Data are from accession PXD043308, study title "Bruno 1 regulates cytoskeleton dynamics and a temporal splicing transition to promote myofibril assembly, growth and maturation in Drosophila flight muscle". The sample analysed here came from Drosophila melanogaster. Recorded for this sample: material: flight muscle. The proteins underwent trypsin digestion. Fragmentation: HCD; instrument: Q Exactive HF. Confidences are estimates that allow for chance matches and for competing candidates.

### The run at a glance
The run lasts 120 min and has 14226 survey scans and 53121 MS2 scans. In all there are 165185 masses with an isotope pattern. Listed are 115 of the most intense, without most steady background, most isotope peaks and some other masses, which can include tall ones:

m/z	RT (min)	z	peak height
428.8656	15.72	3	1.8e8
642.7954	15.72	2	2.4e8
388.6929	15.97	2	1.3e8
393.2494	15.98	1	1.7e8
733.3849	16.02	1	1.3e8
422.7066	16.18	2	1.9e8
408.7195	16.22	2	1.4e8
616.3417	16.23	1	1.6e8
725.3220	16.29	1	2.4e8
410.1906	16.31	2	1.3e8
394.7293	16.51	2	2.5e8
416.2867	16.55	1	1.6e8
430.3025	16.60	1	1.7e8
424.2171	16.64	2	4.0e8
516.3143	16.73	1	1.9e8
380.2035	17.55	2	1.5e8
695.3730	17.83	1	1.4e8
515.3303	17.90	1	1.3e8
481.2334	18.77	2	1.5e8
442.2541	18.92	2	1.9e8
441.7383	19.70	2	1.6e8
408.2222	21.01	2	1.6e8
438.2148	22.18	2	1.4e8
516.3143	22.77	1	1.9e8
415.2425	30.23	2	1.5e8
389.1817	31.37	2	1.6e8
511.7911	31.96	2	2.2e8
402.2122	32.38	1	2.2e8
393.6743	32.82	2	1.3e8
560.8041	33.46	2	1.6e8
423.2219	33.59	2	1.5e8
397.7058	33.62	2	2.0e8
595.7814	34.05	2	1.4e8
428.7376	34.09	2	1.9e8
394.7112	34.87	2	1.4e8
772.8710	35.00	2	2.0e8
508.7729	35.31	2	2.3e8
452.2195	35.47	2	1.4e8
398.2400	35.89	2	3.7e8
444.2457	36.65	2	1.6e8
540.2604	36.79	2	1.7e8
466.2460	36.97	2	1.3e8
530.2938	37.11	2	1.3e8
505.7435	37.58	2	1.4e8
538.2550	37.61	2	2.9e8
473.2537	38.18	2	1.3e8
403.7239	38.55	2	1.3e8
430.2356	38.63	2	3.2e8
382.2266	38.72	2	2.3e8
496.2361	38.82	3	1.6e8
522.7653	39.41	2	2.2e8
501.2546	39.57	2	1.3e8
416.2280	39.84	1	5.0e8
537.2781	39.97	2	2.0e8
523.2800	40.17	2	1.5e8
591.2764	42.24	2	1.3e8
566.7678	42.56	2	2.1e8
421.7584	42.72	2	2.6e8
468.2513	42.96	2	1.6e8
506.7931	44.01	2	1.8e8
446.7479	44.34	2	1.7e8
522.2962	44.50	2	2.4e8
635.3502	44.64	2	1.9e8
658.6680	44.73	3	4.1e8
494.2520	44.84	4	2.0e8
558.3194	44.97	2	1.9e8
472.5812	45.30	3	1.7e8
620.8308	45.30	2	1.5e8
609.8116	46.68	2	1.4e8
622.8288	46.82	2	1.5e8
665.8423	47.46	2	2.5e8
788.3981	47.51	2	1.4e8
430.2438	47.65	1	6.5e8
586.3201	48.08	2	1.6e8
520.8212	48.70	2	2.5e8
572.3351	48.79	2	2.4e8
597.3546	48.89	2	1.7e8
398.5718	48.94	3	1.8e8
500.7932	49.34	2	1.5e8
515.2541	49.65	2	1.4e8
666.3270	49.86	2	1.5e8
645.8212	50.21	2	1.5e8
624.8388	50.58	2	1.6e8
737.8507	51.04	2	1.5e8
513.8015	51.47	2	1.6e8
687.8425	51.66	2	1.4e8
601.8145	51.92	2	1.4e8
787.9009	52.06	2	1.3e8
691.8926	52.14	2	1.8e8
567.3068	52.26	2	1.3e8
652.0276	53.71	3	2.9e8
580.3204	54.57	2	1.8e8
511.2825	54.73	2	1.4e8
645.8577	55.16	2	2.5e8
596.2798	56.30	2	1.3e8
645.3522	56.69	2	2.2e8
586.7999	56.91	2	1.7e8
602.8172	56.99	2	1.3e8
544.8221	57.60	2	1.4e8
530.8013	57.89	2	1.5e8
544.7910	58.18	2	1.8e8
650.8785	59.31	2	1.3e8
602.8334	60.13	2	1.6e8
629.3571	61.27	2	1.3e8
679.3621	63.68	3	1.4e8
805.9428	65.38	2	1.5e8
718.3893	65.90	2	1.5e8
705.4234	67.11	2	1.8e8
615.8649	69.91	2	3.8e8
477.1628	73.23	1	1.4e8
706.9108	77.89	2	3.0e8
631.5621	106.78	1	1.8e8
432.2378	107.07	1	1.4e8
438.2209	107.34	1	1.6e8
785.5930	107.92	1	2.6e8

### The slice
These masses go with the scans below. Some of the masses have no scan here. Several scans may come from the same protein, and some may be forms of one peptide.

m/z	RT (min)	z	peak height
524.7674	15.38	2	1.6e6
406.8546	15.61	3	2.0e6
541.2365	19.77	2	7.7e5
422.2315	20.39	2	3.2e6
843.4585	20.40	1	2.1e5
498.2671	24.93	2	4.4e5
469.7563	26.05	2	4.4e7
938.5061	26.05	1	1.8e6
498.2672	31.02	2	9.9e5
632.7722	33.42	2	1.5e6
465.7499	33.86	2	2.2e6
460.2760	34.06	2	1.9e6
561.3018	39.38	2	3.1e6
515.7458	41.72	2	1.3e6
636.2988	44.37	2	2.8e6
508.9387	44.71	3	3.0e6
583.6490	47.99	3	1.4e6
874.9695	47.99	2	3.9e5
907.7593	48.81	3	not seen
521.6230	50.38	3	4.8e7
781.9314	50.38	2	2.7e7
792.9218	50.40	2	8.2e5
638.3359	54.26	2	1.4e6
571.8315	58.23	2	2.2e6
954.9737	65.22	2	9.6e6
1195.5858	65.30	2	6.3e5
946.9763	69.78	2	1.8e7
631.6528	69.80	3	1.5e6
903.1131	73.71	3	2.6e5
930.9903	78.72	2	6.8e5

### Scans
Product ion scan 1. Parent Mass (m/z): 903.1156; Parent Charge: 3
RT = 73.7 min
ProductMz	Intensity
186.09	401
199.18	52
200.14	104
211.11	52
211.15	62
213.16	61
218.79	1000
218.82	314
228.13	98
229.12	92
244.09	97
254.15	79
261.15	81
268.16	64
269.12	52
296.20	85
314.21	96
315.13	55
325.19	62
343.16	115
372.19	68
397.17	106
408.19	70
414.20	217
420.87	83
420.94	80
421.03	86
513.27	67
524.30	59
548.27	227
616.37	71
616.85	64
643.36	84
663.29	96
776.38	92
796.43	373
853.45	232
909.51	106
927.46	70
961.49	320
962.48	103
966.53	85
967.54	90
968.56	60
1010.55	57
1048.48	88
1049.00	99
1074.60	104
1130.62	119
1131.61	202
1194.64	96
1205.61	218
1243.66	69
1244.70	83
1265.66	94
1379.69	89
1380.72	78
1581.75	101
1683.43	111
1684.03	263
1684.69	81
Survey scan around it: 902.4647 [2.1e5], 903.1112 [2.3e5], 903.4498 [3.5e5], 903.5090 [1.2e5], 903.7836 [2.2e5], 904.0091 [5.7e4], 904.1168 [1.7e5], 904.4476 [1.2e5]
ID: ANLDVVDQASIDNFMIK[Carbamidomethyl]LDGTENK, probability 40%
Protein: Enolase (Eno, P15007), if the peptide is right
Explained peaks:
186.09: b2
261.15: y2
315.13: int(DQA)
343.16: int(NLD)
372.19: y3-18
397.17: b4-17
414.20: b4
513.27: b5
548.27: y5
663.29: y6
776.38: y7
961.49: y8
1581.75: y13

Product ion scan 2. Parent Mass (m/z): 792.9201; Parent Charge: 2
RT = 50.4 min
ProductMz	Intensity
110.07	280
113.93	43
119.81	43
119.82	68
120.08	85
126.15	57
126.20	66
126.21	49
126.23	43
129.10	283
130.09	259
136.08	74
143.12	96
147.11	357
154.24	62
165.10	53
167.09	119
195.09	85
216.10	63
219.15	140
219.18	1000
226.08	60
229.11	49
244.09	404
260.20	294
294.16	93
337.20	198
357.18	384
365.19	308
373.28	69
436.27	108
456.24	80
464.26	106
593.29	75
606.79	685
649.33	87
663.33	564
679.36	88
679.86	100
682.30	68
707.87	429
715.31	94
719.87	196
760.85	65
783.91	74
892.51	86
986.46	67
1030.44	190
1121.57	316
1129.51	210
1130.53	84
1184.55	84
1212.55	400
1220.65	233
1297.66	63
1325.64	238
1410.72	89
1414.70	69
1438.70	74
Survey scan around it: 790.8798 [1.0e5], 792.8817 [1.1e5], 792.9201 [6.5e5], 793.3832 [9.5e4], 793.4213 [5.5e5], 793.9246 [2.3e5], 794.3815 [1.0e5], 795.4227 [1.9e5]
ID: AVGHVNDTLGPELIK with a sodium ion in place of a proton (+21.982 Da); the site is not settled, probability 90%
Protein: Enolase (Eno, P15007)
Explained peaks:
110.07: imm(H)
129.10: y1-18
130.09: y1-17
143.12: a2
147.11: y1
167.09: int(GH-28)
195.09: int(GH)
260.20: y2
294.16: int(VGH)
337.20: a4
365.19: b4
373.28: y3
436.27: a5
464.26: b5
606.79: b12^2
663.33: b13^2
679.36: y12^2
679.86: y12^2+i
707.87: y13^2
715.31: b7
719.87: b14^2
783.91: parent-18^2
986.46: b10
1121.57: y10
1212.55: b12
1220.65: y11
1325.64: b13
1410.72: a14
1438.70: b14

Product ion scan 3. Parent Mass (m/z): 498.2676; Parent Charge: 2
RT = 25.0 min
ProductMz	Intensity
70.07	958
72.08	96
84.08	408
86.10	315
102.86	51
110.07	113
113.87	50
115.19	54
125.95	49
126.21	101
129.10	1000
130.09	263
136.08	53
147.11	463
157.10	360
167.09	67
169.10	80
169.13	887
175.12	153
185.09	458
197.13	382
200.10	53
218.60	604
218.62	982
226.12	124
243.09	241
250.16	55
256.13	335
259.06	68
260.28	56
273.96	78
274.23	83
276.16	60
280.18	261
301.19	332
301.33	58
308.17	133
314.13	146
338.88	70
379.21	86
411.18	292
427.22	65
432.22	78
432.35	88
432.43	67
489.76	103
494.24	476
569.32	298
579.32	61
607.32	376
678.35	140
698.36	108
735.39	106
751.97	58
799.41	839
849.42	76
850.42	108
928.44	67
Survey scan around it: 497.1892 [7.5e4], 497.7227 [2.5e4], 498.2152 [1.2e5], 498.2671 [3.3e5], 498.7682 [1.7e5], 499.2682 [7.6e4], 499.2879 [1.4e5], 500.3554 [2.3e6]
ID: H[Carbamidomethyl]IADLAGNK, probability 70%
Protein: Enolase (Eno, P15007), if the peptide is right
Explained peaks:
84.08: imm(K-17)
86.10: imm(L/I)
110.07: imm(H)
129.10: y1-18
130.09: y1-17
147.11: y1
167.09: a1
280.18: a2
308.17: b2
379.21: b3
489.76: parent-17^2
494.24: b4
607.32: b5
678.35: b6
735.39: b7
849.42: b8

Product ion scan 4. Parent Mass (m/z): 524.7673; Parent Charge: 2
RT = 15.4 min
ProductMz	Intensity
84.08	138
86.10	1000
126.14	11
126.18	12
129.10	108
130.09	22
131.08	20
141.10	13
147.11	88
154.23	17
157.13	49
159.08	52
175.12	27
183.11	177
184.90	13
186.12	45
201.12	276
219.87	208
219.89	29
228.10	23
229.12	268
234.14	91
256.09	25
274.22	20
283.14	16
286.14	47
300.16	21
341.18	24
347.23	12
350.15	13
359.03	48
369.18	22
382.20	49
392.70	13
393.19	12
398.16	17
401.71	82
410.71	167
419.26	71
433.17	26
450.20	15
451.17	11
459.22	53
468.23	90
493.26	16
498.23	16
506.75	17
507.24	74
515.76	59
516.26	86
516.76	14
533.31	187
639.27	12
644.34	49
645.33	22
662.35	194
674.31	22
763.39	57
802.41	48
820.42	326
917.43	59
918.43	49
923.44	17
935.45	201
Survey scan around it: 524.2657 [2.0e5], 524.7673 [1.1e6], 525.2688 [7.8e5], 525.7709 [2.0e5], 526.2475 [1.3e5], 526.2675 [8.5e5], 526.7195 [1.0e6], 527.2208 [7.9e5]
ID: LDGTENK[Carbamidomethyl]SK, probability 90%
Protein: Enolase (Eno, P15007)
Explained peaks:
84.08: imm(K-17)
86.10: imm(L/I)
129.10: y1-18
130.09: y1-17
131.08: int(GT-28)
147.11: y1
159.08: int(GT)
201.12: a2
229.12: b2
234.14: y2
286.14: b3
369.18: b4-18
382.20: y6^2
401.71: y7-18^2
410.71: y7^2
419.26: y3
459.22: y8-18^2
468.23: y8^2
515.76: parent-18^2
533.31: y4
644.34: y5-18
662.35: y5
763.39: y6
802.41: y7-18
820.42: y7
917.43: y8-18
918.43: y8-17
935.45: y8

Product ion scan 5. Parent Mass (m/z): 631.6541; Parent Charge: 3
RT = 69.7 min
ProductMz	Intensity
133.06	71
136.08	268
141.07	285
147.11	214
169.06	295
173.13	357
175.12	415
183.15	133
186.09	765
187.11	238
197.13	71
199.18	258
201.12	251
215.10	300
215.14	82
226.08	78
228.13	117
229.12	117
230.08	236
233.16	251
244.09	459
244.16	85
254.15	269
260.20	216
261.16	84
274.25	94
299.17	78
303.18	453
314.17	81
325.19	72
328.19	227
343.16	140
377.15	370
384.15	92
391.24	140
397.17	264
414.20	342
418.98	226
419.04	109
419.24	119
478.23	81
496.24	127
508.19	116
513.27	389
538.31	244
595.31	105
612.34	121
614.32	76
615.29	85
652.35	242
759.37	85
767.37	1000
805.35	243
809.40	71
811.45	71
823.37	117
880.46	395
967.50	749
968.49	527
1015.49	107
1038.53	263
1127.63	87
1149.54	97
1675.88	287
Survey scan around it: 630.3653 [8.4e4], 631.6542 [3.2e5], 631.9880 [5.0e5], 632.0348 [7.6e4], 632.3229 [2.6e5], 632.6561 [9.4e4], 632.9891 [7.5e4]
ID: ANLDVVDQASIDNFMIK, probability 99%
Protein: Enolase (Eno, P15007)
Explained peaks:
147.11: y1
169.06: b2-17
173.13: int(SI-28)
186.09: b2
187.11: int(DV-28)
201.12: int(SI)
215.10: int(DV)
228.13: int(NL)
229.12: int(LD)
230.08: int(DN)
244.09: int(DQ)
260.20: y2
299.17: b3
314.17: int(DVV)
328.19: int(LDV)
343.16: int(NLD)
377.15: int(DNF)
391.24: y3
397.17: b4-17
414.20: b4
496.24: b5-17
508.19: int(DNFM)
513.27: b5
538.31: y4
595.31: b6-17
612.34: b6
652.35: y5
767.37: y6
880.46: y7
967.50: y8
1038.53: y9

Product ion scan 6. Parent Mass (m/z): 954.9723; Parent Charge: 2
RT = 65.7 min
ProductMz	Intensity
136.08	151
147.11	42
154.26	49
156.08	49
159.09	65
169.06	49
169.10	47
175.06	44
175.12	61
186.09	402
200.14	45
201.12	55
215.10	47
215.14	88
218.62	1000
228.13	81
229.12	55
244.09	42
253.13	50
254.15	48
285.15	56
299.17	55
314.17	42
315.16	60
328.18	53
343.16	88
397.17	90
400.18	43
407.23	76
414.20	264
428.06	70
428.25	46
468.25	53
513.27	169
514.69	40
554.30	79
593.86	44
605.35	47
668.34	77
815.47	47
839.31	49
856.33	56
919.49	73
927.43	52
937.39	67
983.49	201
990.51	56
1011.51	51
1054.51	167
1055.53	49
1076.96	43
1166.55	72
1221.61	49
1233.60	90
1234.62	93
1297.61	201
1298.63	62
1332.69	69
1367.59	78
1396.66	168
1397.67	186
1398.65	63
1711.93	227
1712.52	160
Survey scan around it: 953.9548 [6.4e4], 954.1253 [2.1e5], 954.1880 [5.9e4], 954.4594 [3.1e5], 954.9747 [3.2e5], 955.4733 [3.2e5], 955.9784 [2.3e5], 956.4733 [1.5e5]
Compared with scan 5, this peptide measures about 15.99 Da heavier. Recurring here: scan 5's b2, b3, b4, b5 and y1. Moved by the same mass: scan 5's y3 to 407.23, y4 to 554.30, y5 to 668.34, y8 to 983.49, y9 to 1054.51.
ID: ANLDVVDQASIDNFM[Oxidation]IK, probability 99%
Protein: Enolase (Eno, P15007)
Explained peaks:
147.11: y1
169.06: b2-17
186.09: b2
299.17: b3
314.17: int(DVV)
328.18: int(LDV)
343.16: int(NLD)
397.17: b4-17
407.23: y3
414.20: b4
513.27: b5
554.30: y4
668.34: y5
983.49: y8
1054.51: y9
1233.60: y11-64
1297.61: y11
1396.66: y12

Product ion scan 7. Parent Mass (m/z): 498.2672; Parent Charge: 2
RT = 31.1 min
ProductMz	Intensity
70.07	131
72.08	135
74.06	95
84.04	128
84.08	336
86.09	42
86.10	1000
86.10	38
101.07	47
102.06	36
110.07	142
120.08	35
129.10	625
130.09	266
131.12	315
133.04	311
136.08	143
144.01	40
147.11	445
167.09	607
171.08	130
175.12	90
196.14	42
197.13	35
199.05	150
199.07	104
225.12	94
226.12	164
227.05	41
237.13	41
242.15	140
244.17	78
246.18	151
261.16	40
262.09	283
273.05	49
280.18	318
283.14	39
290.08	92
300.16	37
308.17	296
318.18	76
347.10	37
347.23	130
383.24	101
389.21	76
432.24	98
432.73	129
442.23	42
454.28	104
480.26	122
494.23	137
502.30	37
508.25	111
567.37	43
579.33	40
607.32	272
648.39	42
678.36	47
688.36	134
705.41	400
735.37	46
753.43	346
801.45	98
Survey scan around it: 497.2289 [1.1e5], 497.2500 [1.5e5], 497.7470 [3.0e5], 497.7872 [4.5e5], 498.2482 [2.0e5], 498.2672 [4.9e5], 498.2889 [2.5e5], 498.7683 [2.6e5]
ID: H[Carbamidomethyl]IADLAGNK, probability 75% / [Carbamidomethyl]-HIADLAGNK, probability 15%
Protein: Enolase (Eno, P15007)
Explained peaks, taking the likeliest candidate:
84.08: imm(K-17)
86.10: imm(L/I)
110.07: imm(H)
129.10: y1-18
130.09: y1-17
147.11: y1
167.09: a1
242.15: int(LAG)
261.16: y2
280.18: a2
300.16: int(IAD)
308.17: b2
318.18: y3
389.21: y4
494.23: b4
502.30: y5
607.32: b5
678.36: b6
688.36: y7
735.37: b7
801.45: y8

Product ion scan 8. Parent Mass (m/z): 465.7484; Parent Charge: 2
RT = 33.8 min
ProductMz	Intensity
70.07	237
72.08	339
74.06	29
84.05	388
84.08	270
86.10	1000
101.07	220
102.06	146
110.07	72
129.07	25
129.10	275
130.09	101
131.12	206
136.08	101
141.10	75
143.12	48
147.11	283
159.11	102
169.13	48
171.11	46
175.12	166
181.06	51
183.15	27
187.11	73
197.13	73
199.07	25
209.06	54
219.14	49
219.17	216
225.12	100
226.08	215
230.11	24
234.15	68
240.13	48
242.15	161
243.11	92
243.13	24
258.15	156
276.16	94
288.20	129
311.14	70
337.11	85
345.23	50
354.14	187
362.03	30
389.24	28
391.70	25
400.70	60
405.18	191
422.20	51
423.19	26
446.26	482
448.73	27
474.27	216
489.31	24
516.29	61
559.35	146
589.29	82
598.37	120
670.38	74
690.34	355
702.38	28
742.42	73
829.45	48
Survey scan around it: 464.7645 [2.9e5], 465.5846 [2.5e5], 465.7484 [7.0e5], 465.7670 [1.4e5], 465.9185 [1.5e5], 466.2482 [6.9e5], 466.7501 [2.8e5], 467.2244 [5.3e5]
ID: ENQIGLEK, probability 99%
Protein: GH01188p (Dmel\CG5886, Q9VBL3)
Explained peaks:
84.05: imm(E-18)
84.08: imm(K-17)
86.10: imm(L/I)
101.07: imm(Q)
102.06: a1
129.10: y1-18
130.09: y1-17
147.11: y1
226.08: b2-18
258.15: y2-18
276.16: y2
354.14: b3-18
389.24: y3
446.26: y4
559.35: y5
670.38: y6-17

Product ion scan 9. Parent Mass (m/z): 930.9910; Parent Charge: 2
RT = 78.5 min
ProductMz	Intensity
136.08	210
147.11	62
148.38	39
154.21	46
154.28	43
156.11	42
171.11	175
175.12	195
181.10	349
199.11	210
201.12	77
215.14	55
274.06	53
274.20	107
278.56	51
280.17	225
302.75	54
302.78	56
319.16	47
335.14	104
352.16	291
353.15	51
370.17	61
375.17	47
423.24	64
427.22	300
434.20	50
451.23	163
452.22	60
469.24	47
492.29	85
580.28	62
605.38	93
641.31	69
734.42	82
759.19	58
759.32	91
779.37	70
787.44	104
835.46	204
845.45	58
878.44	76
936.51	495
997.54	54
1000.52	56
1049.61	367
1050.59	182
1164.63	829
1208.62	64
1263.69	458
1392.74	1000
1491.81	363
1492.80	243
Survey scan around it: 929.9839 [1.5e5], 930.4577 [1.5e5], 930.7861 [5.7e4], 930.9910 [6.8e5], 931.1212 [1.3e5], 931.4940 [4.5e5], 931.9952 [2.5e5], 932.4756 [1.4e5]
ID: GNPTVEVDLTTELGLFR, probability 99%
Protein: Enolase (Eno, P15007)
Explained peaks:
171.11: int(LG)
175.12: y1
181.10: int(PT-18)
199.11: int(PT)
201.12: int(TV)
215.14: int(LT)
352.16: b4-18
353.15: b4-17
370.17: b4
451.23: b5-18
452.22: b5-17
469.24: b5
492.29: y4
580.28: b6-18
605.38: y5
641.31: int(PTVEVD)
734.42: y6
835.46: y7
845.45: y15^2
936.51: y8
1049.61: y9
1164.63: y10
1263.69: y11
1392.74: y12
1491.81: y13

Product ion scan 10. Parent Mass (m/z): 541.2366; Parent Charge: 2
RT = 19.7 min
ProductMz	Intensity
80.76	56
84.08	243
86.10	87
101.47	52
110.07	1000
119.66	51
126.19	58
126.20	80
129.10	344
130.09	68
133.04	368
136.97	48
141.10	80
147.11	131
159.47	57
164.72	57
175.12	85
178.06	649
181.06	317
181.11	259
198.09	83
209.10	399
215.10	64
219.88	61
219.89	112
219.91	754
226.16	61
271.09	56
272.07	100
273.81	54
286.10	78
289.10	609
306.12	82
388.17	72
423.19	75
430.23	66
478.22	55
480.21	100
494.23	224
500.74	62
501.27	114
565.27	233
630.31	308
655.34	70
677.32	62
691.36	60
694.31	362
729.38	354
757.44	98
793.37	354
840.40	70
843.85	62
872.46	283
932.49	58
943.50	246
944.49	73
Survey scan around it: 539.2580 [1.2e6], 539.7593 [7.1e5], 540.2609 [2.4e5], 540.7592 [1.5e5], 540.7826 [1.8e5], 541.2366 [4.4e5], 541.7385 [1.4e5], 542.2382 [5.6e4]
ID: C[Carbamidomethyl]QVEAAM[Oxidation]EK, probability 99%
Protein: GH01188p (Dmel\CG5886, Q9VBL3)
Explained peaks:
84.08: imm(K-17)
129.10: y1-18
130.09: y1-17
133.04: a1
147.11: y1
271.09: b2-18
272.07: b2-17
289.10: b2
388.17: b3
423.19: y3
430.23: y4-64
494.23: y4
501.27: y5-64
565.27: y5
630.31: y6-64
694.31: y6
729.38: y7-64
793.37: y7

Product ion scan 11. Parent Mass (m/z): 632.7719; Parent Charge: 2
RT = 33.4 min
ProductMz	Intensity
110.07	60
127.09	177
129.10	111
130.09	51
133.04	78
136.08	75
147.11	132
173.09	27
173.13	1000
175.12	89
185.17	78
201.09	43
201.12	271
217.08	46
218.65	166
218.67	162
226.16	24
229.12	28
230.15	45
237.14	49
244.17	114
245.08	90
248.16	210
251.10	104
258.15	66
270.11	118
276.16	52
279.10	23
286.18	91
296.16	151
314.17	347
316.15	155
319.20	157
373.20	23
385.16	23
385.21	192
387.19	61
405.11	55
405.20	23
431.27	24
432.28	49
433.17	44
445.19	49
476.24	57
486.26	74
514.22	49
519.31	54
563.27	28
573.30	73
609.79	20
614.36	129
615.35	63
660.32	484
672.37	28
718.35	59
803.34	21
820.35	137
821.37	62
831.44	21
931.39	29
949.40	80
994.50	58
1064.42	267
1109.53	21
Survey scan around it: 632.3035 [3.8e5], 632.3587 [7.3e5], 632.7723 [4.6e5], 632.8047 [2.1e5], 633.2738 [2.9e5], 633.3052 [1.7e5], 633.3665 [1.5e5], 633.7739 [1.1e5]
ID: SLDEC[Carbamidomethyl]PSAEEK, probability 99%
Protein: GH01188p (Dmel\CG5886, Q9VBL3)
Explained peaks:
129.10: y1-18
130.09: y1-17
133.04: imm(C(cam))
147.11: y1
173.09: int(AE-28)
173.13: a2
201.09: int(AE)
201.12: b2
217.08: int(DE-28)
229.12: int(LD)
245.08: int(DE)
258.15: y2-18
276.16: y2
316.15: b3
387.19: y3-18
405.11: int(DEC[Carbamidomethyl])
405.20: y3
445.19: b4
476.24: y4
514.22: int(PSAEE)
563.27: y5
660.32: y6
820.35: y7
931.39: y8-18
949.40: y8
1064.42: y9

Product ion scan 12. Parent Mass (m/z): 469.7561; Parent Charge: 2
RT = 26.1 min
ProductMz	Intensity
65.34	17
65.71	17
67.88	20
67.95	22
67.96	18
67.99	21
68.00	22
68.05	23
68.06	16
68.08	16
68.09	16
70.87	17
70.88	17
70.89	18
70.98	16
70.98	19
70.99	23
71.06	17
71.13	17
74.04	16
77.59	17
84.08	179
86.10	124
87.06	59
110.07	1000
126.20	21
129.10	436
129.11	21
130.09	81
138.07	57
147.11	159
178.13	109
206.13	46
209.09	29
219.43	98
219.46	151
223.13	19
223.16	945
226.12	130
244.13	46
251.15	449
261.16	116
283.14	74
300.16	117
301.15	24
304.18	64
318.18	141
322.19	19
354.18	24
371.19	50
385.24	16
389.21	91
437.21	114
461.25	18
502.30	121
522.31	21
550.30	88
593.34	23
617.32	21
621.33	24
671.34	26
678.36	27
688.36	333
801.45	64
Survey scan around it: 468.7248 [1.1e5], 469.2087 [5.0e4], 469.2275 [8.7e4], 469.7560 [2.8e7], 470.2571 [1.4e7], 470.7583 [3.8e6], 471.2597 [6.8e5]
ID: HIADLAGNK, probability 99%
Protein: Enolase (Eno, P15007)
Explained peaks:
84.08: imm(K-17)
86.10: imm(L/I)
87.06: imm(N)
110.07: imm(H)
129.10: y1-18
130.09: y1-17
147.11: y1
223.16: a2
244.13: y2-17
251.15: b2
261.16: y2
300.16: int(IAD)
301.15: y3-17
304.18: b3-18
318.18: y3
322.19: b3
371.19: int(ADLA)
389.21: y4
437.21: b4
502.30: y5
522.31: a5
550.30: b5
593.34: a6
617.32: y6
621.33: b6
671.34: y7-17
678.36: b7
688.36: y7
801.45: y8

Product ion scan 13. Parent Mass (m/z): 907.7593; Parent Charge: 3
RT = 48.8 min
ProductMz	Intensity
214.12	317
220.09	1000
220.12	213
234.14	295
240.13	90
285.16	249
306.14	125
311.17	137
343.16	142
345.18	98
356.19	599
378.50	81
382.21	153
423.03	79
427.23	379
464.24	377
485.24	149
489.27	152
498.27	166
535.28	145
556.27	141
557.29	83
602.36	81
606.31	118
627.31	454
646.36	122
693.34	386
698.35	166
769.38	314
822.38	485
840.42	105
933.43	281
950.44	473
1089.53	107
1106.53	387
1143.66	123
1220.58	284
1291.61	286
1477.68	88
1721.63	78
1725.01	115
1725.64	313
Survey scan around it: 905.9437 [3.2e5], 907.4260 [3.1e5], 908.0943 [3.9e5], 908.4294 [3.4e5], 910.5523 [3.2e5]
ID: AAAAAAAEAAASTTNGEANGVQESAATESK at M+1, probability 85% / AAAAAAAEAAASTTN[Deamidated]GEANGVQESAATESK, probability 15%
Protein: GH01188p (Dmel\CG5886, Q9VBL3)
Explained peaks, taking the likeliest candidate:
214.12: b3
234.14: y2
285.16: b4
343.16: int(AAAE)
345.18: y3-18
356.19: b5
427.23: b6
464.24: y4
498.27: b7
535.28: y5
606.31: y6
627.31: b8
693.34: y7
698.35: b9
769.38: b10
822.38: y8
840.42: b11
950.44: y9
1106.53: y11
1220.58: y12
1291.61: y13
1477.68: y15

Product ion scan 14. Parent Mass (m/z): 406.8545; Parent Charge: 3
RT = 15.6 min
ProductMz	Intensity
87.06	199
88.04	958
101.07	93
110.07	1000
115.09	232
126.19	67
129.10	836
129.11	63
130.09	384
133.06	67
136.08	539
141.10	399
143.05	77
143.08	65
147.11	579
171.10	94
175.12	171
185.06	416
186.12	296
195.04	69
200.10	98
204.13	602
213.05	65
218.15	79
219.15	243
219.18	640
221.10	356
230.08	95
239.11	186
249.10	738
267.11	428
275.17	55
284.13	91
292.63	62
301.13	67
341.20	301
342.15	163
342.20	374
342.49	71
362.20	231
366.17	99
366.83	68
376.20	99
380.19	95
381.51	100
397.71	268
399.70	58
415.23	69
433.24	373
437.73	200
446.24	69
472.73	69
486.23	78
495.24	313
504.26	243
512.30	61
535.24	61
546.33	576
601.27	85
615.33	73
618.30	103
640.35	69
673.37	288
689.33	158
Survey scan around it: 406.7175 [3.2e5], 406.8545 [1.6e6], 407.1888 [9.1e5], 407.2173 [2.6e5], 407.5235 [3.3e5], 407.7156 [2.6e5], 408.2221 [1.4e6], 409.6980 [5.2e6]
ID: DNDK[Carbamidomethyl]ANYHGK, probability 75%
Protein: Enolase (Eno, P15007), if the peptide is right
Explained peaks:
87.06: imm(N)
88.04: a1
110.07: imm(H)
129.10: y1-18
130.09: y1-17
136.08: imm(Y)
147.11: y1
171.10: y3^2
186.12: y2-18
204.13: y2
213.05: b2-17
230.08: b2
301.13: b5^2
341.20: y3
437.73: y7^2
486.23: y8-18^2
495.24: y8^2
504.26: y4
601.27: y5-17
618.30: y5
689.33: y6

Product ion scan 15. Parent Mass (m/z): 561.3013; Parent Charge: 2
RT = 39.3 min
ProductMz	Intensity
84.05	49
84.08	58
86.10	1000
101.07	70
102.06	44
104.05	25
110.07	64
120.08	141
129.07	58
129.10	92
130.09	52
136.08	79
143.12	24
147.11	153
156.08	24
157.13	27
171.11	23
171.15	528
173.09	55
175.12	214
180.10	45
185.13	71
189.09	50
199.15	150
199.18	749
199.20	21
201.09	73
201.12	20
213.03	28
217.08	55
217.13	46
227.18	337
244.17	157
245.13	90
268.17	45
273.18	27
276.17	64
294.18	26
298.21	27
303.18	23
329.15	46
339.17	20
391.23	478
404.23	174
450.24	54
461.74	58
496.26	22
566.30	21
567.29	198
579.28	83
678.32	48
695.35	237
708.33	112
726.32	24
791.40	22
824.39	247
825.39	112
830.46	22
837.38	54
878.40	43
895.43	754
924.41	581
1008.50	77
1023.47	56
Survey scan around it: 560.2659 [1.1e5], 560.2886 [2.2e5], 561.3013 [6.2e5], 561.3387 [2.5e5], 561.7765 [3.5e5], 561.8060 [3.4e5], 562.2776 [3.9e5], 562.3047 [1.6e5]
ID: LLAEQYQTR, probability 99%
Protein: GH01188p (Dmel\CG5886, Q9VBL3)
Explained peaks:
84.05: imm(E-18)
86.10: imm(L/I)
101.07: imm(Q)
102.06: imm(E)
136.08: imm(Y)
157.13: int(LA-28)
173.09: int(AE-28)
175.12: y1
185.13: int(LA)
199.18: a2
201.09: int(AE)
227.18: b2
276.17: y2
298.21: b3
329.15: int(AEQ)
339.17: y5-18^2
404.23: y3
567.29: y4
678.32: y5-17
695.35: y5
824.39: y6
878.40: y7-17
895.43: y7
1008.50: y8

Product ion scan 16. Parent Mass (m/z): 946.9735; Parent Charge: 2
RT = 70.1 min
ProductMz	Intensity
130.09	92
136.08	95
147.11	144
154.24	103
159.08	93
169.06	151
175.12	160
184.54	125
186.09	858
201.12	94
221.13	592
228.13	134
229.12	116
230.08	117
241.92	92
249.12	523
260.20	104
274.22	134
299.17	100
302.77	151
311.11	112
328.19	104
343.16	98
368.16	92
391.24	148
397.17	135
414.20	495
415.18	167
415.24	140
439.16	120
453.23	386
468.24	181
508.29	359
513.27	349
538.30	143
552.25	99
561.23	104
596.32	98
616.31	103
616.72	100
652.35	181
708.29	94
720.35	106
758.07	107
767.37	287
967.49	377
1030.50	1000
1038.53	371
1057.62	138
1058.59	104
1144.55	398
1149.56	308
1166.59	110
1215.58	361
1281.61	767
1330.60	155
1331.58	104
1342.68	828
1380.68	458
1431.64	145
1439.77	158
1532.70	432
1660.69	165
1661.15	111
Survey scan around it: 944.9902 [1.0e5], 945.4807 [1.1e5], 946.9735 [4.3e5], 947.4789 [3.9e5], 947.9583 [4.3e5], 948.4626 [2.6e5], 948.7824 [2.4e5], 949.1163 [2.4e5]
Same neutral mass as scan 5, at another charge and at about the same time. Shared peaks include scan 5's y1, y2, y3, y4, y5, y6, y8 and y9.
ID: ANLDVVDQASIDNFMIK, probability 99%
Protein: Enolase (Eno, P15007)
Explained peaks:
130.09: y1-17
147.11: y1
169.06: b2-17
186.09: b2
260.20: y2
299.17: b3
328.19: int(LDV)
343.16: int(NLD)
391.24: y3
397.17: b4-17
414.20: b4
513.27: b5
538.30: y4
652.35: y5
767.37: y6
967.49: y8
1038.53: y9
1149.56: y10-17
1166.59: y10
1281.61: y11
1380.68: y12
Probably mixed in: TFITTDANPYFDSFVR, charge 2, m/z 947.46; its peaks: y1 175.12, b2 249.12, y4 508.29, y8 1030.50, y9 1144.55, y10 1215.58, y11 1330.60, y13 1532.70

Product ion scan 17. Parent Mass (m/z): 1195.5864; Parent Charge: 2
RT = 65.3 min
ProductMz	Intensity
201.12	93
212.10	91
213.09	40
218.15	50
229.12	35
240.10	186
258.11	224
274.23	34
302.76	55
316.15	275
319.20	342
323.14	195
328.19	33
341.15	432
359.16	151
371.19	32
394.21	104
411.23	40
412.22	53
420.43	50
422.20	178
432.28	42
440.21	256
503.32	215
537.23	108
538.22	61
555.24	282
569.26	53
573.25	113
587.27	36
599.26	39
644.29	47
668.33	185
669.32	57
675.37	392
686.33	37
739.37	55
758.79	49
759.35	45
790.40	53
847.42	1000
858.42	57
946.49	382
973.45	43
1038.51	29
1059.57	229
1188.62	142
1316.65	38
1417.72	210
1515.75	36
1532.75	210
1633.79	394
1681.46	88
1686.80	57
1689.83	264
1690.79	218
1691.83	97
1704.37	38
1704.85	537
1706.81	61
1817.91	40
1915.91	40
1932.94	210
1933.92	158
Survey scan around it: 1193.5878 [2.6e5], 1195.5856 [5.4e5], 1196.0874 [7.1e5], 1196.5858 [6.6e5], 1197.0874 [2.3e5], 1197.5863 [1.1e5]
ID: EQTVDIATDTQELVGDGDAITAK, probability 99%
Protein: GH01188p (Dmel\CG5886, Q9VBL3)
Explained peaks:
201.12: y2-17
218.15: y2
229.12: int(DI)
240.10: b2-18
258.11: b2
316.15: int(TVD)
319.20: y3
328.19: int(VDI)
341.15: b3-18
359.16: b3
432.28: y4
440.21: b4-18
503.32: y5
555.24: b5-18
573.25: b5
668.33: b6-18
675.37: y7
686.33: b6
739.37: b7-18
790.40: y8
847.42: y9
858.42: b8
946.49: y10
973.45: b9
1059.57: y11
1188.62: y12
1417.72: y14
1532.75: y15
1633.79: y16
1686.80: y17-18
1704.85: y17
1817.91: y18
1915.91: y19-17
1932.94: y19

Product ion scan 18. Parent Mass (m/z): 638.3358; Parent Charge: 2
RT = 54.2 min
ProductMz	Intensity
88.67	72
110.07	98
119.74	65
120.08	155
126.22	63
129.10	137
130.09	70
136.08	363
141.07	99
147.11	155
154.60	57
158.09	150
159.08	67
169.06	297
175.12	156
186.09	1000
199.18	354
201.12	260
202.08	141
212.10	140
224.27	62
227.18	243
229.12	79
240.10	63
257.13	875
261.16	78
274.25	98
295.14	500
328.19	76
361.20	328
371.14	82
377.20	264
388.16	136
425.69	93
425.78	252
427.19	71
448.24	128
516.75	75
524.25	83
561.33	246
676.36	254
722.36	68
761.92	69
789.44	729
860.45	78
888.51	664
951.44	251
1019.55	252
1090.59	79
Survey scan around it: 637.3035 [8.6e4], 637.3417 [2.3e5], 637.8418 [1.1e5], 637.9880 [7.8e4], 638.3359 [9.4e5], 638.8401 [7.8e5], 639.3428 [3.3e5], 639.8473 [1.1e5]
ID: ANAMVIDLATEK, probability 99%
Protein: GH01188p (Dmel\CG5886, Q9VBL3)
Explained peaks:
129.10: y1-18
130.09: y1-17
147.11: y1
158.09: a2
169.06: b2-17
186.09: b2
201.12: int(ID-28)
229.12: int(ID)
240.10: b3-17
257.13: b3
328.19: int(VID)
371.14: b4-17
377.20: y3
388.16: b4
448.24: y4
561.33: y5
676.36: y6
789.44: y7
888.51: y8
1019.55: y9
1090.59: y10

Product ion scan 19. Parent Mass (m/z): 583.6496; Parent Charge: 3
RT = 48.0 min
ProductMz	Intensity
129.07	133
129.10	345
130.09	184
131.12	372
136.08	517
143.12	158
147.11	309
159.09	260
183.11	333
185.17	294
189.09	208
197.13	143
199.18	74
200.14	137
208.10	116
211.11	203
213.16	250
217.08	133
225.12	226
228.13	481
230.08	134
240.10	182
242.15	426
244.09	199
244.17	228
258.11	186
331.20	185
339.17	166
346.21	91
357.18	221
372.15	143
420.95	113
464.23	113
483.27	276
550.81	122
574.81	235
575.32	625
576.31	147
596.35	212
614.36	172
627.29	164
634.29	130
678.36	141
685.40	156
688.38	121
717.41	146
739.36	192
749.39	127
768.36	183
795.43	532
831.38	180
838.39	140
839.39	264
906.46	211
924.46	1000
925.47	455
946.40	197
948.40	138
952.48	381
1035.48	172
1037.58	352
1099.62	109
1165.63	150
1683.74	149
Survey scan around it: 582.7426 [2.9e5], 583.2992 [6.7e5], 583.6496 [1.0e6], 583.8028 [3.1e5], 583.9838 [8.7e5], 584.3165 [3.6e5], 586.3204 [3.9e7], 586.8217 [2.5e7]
ID: LNEQVQLEAQLHQAK, probability 99%
Protein: GH01188p (Dmel\CG5886, Q9VBL3)
Explained peaks:
129.10: y1-18
130.09: y1-17
147.11: y1
200.14: a2
211.11: b2-17
228.13: b2
339.17: b3-18
346.21: y3
357.18: b3
372.15: int(NEQ)
483.27: y4
574.81: y10-17^2
596.35: y5
688.38: y12-17^2
1037.58: y9
1165.63: y10

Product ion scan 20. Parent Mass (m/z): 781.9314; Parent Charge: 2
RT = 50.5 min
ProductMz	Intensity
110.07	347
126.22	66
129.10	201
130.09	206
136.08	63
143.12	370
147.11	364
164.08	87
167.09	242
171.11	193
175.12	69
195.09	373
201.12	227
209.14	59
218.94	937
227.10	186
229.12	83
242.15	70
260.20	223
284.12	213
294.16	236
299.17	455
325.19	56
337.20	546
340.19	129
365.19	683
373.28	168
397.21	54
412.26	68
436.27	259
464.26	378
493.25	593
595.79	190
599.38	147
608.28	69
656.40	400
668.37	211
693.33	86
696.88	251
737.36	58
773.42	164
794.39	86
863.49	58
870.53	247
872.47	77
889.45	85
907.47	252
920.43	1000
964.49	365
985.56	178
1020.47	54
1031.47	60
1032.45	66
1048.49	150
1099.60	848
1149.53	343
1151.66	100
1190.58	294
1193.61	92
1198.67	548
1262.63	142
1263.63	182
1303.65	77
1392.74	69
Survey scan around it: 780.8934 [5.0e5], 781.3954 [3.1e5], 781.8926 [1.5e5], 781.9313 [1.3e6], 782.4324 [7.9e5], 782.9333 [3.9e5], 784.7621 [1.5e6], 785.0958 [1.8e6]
Relative to scan 2, this peptide measures about 21.98 Da lighter. The peaks in common include that scan's b4, b5, y1, y2 and y3. Moved by the same mass, divided by the ion's charge: that scan's b7 to 693.33, b10 to 964.49, b12 to 1190.58, b12^2 to 595.79, b13 to 1303.65.
ID: AVGHVNDTLGPELIK, probability 99%
Protein: Enolase (Eno, P15007)
Explained peaks:
110.07: imm(H)
129.10: y1-18
130.09: y1-17
143.12: a2
147.11: y1
167.09: int(GH-28)
171.11: b2
195.09: int(GH)
227.10: int(PE)
260.20: y2
284.12: int(GPE)
294.16: int(VGH)
337.20: a4
340.19: int(PEL)
365.19: b4
373.28: y3
397.21: int(LGPE)
436.27: a5
464.26: b5
595.79: b12^2
599.38: y5
656.40: y6
668.37: y12^2
693.33: b7
696.88: y13^2
773.42: parent-17^2
794.39: b8
870.53: y8
889.45: b9-18
907.47: b9
964.49: b10
985.56: y9
1099.60: y10
1190.58: b12
1198.67: y11
1303.65: b13
1392.74: y13

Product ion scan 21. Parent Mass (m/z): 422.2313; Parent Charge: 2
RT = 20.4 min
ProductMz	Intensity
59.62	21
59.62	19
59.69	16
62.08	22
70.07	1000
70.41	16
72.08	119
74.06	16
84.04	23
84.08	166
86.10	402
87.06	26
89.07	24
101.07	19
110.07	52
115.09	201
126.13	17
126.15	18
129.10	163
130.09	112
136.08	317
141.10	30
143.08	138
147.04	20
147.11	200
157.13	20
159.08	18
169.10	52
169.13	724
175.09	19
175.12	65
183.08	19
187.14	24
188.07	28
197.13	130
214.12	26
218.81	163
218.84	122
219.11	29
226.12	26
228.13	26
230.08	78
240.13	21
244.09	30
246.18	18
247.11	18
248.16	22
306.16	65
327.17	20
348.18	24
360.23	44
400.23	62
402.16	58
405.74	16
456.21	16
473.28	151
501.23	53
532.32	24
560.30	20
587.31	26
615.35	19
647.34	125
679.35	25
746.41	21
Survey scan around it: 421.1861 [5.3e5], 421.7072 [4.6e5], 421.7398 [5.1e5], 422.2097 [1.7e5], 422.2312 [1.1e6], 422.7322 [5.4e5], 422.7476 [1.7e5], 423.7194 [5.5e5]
ID: PVSAENVK, probability 90%
Protein: GH01188p (Dmel\CG5886, Q9VBL3)
Explained peaks:
70.07: imm(P)
72.08: imm(V)
84.04: imm(E-18)
84.08: imm(K-17)
87.06: imm(N)
129.10: y1-18
130.09: y1-17
147.11: y1
159.08: int(SA)
169.13: a2
197.13: b2
214.12: int(NV)
244.09: int(EN)
246.18: y2
402.16: int(SAEN)
560.30: y5
647.34: y6
679.35: b7-18
746.41: y7

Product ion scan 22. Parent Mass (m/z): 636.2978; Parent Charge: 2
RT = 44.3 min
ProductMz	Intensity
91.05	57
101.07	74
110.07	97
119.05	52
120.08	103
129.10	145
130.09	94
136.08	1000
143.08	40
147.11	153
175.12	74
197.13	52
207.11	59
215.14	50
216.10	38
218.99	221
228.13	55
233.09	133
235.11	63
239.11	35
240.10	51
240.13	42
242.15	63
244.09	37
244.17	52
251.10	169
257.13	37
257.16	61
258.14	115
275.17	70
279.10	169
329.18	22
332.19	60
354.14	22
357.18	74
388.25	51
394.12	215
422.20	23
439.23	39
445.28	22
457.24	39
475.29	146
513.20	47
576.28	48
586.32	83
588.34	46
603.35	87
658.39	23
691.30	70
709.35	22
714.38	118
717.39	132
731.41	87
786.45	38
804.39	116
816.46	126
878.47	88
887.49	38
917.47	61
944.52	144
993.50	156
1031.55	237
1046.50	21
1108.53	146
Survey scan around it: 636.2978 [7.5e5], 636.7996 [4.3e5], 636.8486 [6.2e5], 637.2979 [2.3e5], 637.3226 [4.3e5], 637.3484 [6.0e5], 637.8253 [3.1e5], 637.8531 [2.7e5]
ID: YDDFQQSLQK, probability 99%
Protein: GH01188p (Dmel\CG5886, Q9VBL3)
Explained peaks:
101.07: imm(Q)
120.08: imm(F)
129.10: y1-18
130.09: y1-17
136.08: imm(Y)
147.11: y1
216.10: int(QS)
251.10: a2
257.13: int(QQ)
257.16: y2-18
258.14: y2-17
275.17: y2
279.10: b2
388.25: y3
394.12: b3
475.29: y4
586.32: y5-17
603.35: y5
714.38: y6-17
731.41: y6
878.47: y7
993.50: y8
1108.53: y9
Probably mixed in: AAVSGAVEQATLR, charge 2, m/z 636.85; its peaks: b2 143.08, y1 175.12, b3 242.15, b4 329.18, b6 457.24, y5 588.34, y6 717.39, y7 816.46, y8 887.49, y9 944.52, y10 1031.55

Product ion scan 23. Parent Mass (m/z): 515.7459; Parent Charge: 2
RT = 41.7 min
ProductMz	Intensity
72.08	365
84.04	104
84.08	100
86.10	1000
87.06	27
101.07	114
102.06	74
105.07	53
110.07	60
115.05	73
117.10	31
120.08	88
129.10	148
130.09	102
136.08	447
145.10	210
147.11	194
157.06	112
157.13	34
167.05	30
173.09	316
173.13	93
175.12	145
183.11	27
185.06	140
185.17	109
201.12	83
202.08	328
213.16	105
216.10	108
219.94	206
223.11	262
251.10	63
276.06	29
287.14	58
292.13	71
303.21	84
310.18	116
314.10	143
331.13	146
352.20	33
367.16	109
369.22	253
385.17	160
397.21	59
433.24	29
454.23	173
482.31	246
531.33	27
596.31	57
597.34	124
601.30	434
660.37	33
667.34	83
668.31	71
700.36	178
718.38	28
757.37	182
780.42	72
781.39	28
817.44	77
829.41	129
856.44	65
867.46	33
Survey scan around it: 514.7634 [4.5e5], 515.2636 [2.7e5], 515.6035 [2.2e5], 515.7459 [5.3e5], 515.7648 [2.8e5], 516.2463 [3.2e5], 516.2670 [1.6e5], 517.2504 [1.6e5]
ID: SNEVFGSYK, probability 99%
Protein: GH01188p (Dmel\CG5886, Q9VBL3)
Explained peaks:
72.08: imm(V)
84.04: imm(E-18)
84.08: imm(K-17)
87.06: imm(N)
102.06: imm(E)
120.08: imm(F)
129.10: y1-18
130.09: y1-17
136.08: imm(Y)
147.11: y1
185.06: b2-17
202.08: b2
292.13: int(FGS)
310.18: y2
314.10: b3-17
331.13: b3
397.21: y3
454.23: y4
601.30: y5
700.36: y6
829.41: y7
Probably mixed in: TAVC[Carbamidomethyl]DIPPR, charge 2, m/z 514.76; its peaks: b2 173.09, y1 175.12, y3 369.22, y4 482.31, y5 597.34, y6 757.37, y7 856.44

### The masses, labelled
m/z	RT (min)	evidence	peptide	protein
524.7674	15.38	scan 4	LDGTENK[Carbamidomethyl]SK	Eno
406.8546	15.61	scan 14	DNDK[Carbamidomethyl]ANYHGK (uncertain)	Eno, if the peptide is right
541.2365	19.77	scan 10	C[Carbamidomethyl]QVEAAM[Oxidation]EK	GH01188p (Q9VBL3)
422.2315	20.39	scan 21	PVSAENVK	GH01188p (Q9VBL3)
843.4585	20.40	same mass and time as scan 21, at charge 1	PVSAENVK	GH01188p (Q9VBL3)
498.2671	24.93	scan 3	H[Carbamidomethyl]IADLAGNK (uncertain)	Eno, if the peptide is right
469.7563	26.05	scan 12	HIADLAGNK	Eno
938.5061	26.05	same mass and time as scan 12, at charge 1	HIADLAGNK	Eno
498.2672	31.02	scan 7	H[Carbamidomethyl]IADLAGNK (site uncertain)	Eno
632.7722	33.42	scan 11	SLDEC[Carbamidomethyl]PSAEEK	GH01188p (Q9VBL3)
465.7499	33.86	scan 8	ENQIGLEK	GH01188p (Q9VBL3)
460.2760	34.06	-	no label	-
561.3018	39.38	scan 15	LLAEQYQTR	GH01188p (Q9VBL3)
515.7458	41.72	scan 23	SNEVFGSYK	GH01188p (Q9VBL3)
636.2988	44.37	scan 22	YDDFQQSLQK	GH01188p (Q9VBL3)
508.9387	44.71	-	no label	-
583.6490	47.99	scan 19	LNEQVQLEAQLHQAK	GH01188p (Q9VBL3)
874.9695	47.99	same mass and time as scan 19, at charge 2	LNEQVQLEAQLHQAK	GH01188p (Q9VBL3)
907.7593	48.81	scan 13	AAAAAAAEAAASTTNGEANGVQESAATESK at M+1	GH01188p (Q9VBL3)
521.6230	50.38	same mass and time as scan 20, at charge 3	AVGHVNDTLGPELIK	Eno
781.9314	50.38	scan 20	AVGHVNDTLGPELIK	Eno
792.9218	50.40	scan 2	AVGHVNDTLGPELIK with a sodium ion in place of a proton (+21.982 Da); the site is not settled	Eno
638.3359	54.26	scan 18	ANAMVIDLATEK	GH01188p (Q9VBL3)
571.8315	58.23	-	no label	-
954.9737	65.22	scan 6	ANLDVVDQASIDNFM[Oxidation]IK	Eno
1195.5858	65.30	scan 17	EQTVDIATDTQELVGDGDAITAK	GH01188p (Q9VBL3)
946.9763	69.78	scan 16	ANLDVVDQASIDNFMIK	Eno
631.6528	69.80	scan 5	ANLDVVDQASIDNFMIK	Eno
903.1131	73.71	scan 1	ANLDVVDQASIDNFMIK[Carbamidomethyl]LDGTENK (only a guess)	Eno, if the peptide is right
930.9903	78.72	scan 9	GNPTVEVDLTTELGLFR	Eno

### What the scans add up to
- Scans 2, 4, 5, 6, 7, 9, 12, 16 and 20: 5 peptides of Enolase (Eno, P15007). These scans cover residues 83-99, 132-172 and 200-208 of its 500 residues. Scans 1, 3 and 14 may belong here too.
- Scans 8, 10, 11, 13, 15, 17, 18, 19, 21, 22 and 23: 11 peptides of GH01188p (Dmel\CG5886, Q9VBL3). These scans cover residues 28-38, 161-169, 176-190, 194-202, 208-215, 244-262, 289-300, 359-366, 430-459 and 476-498 of its 515 residues.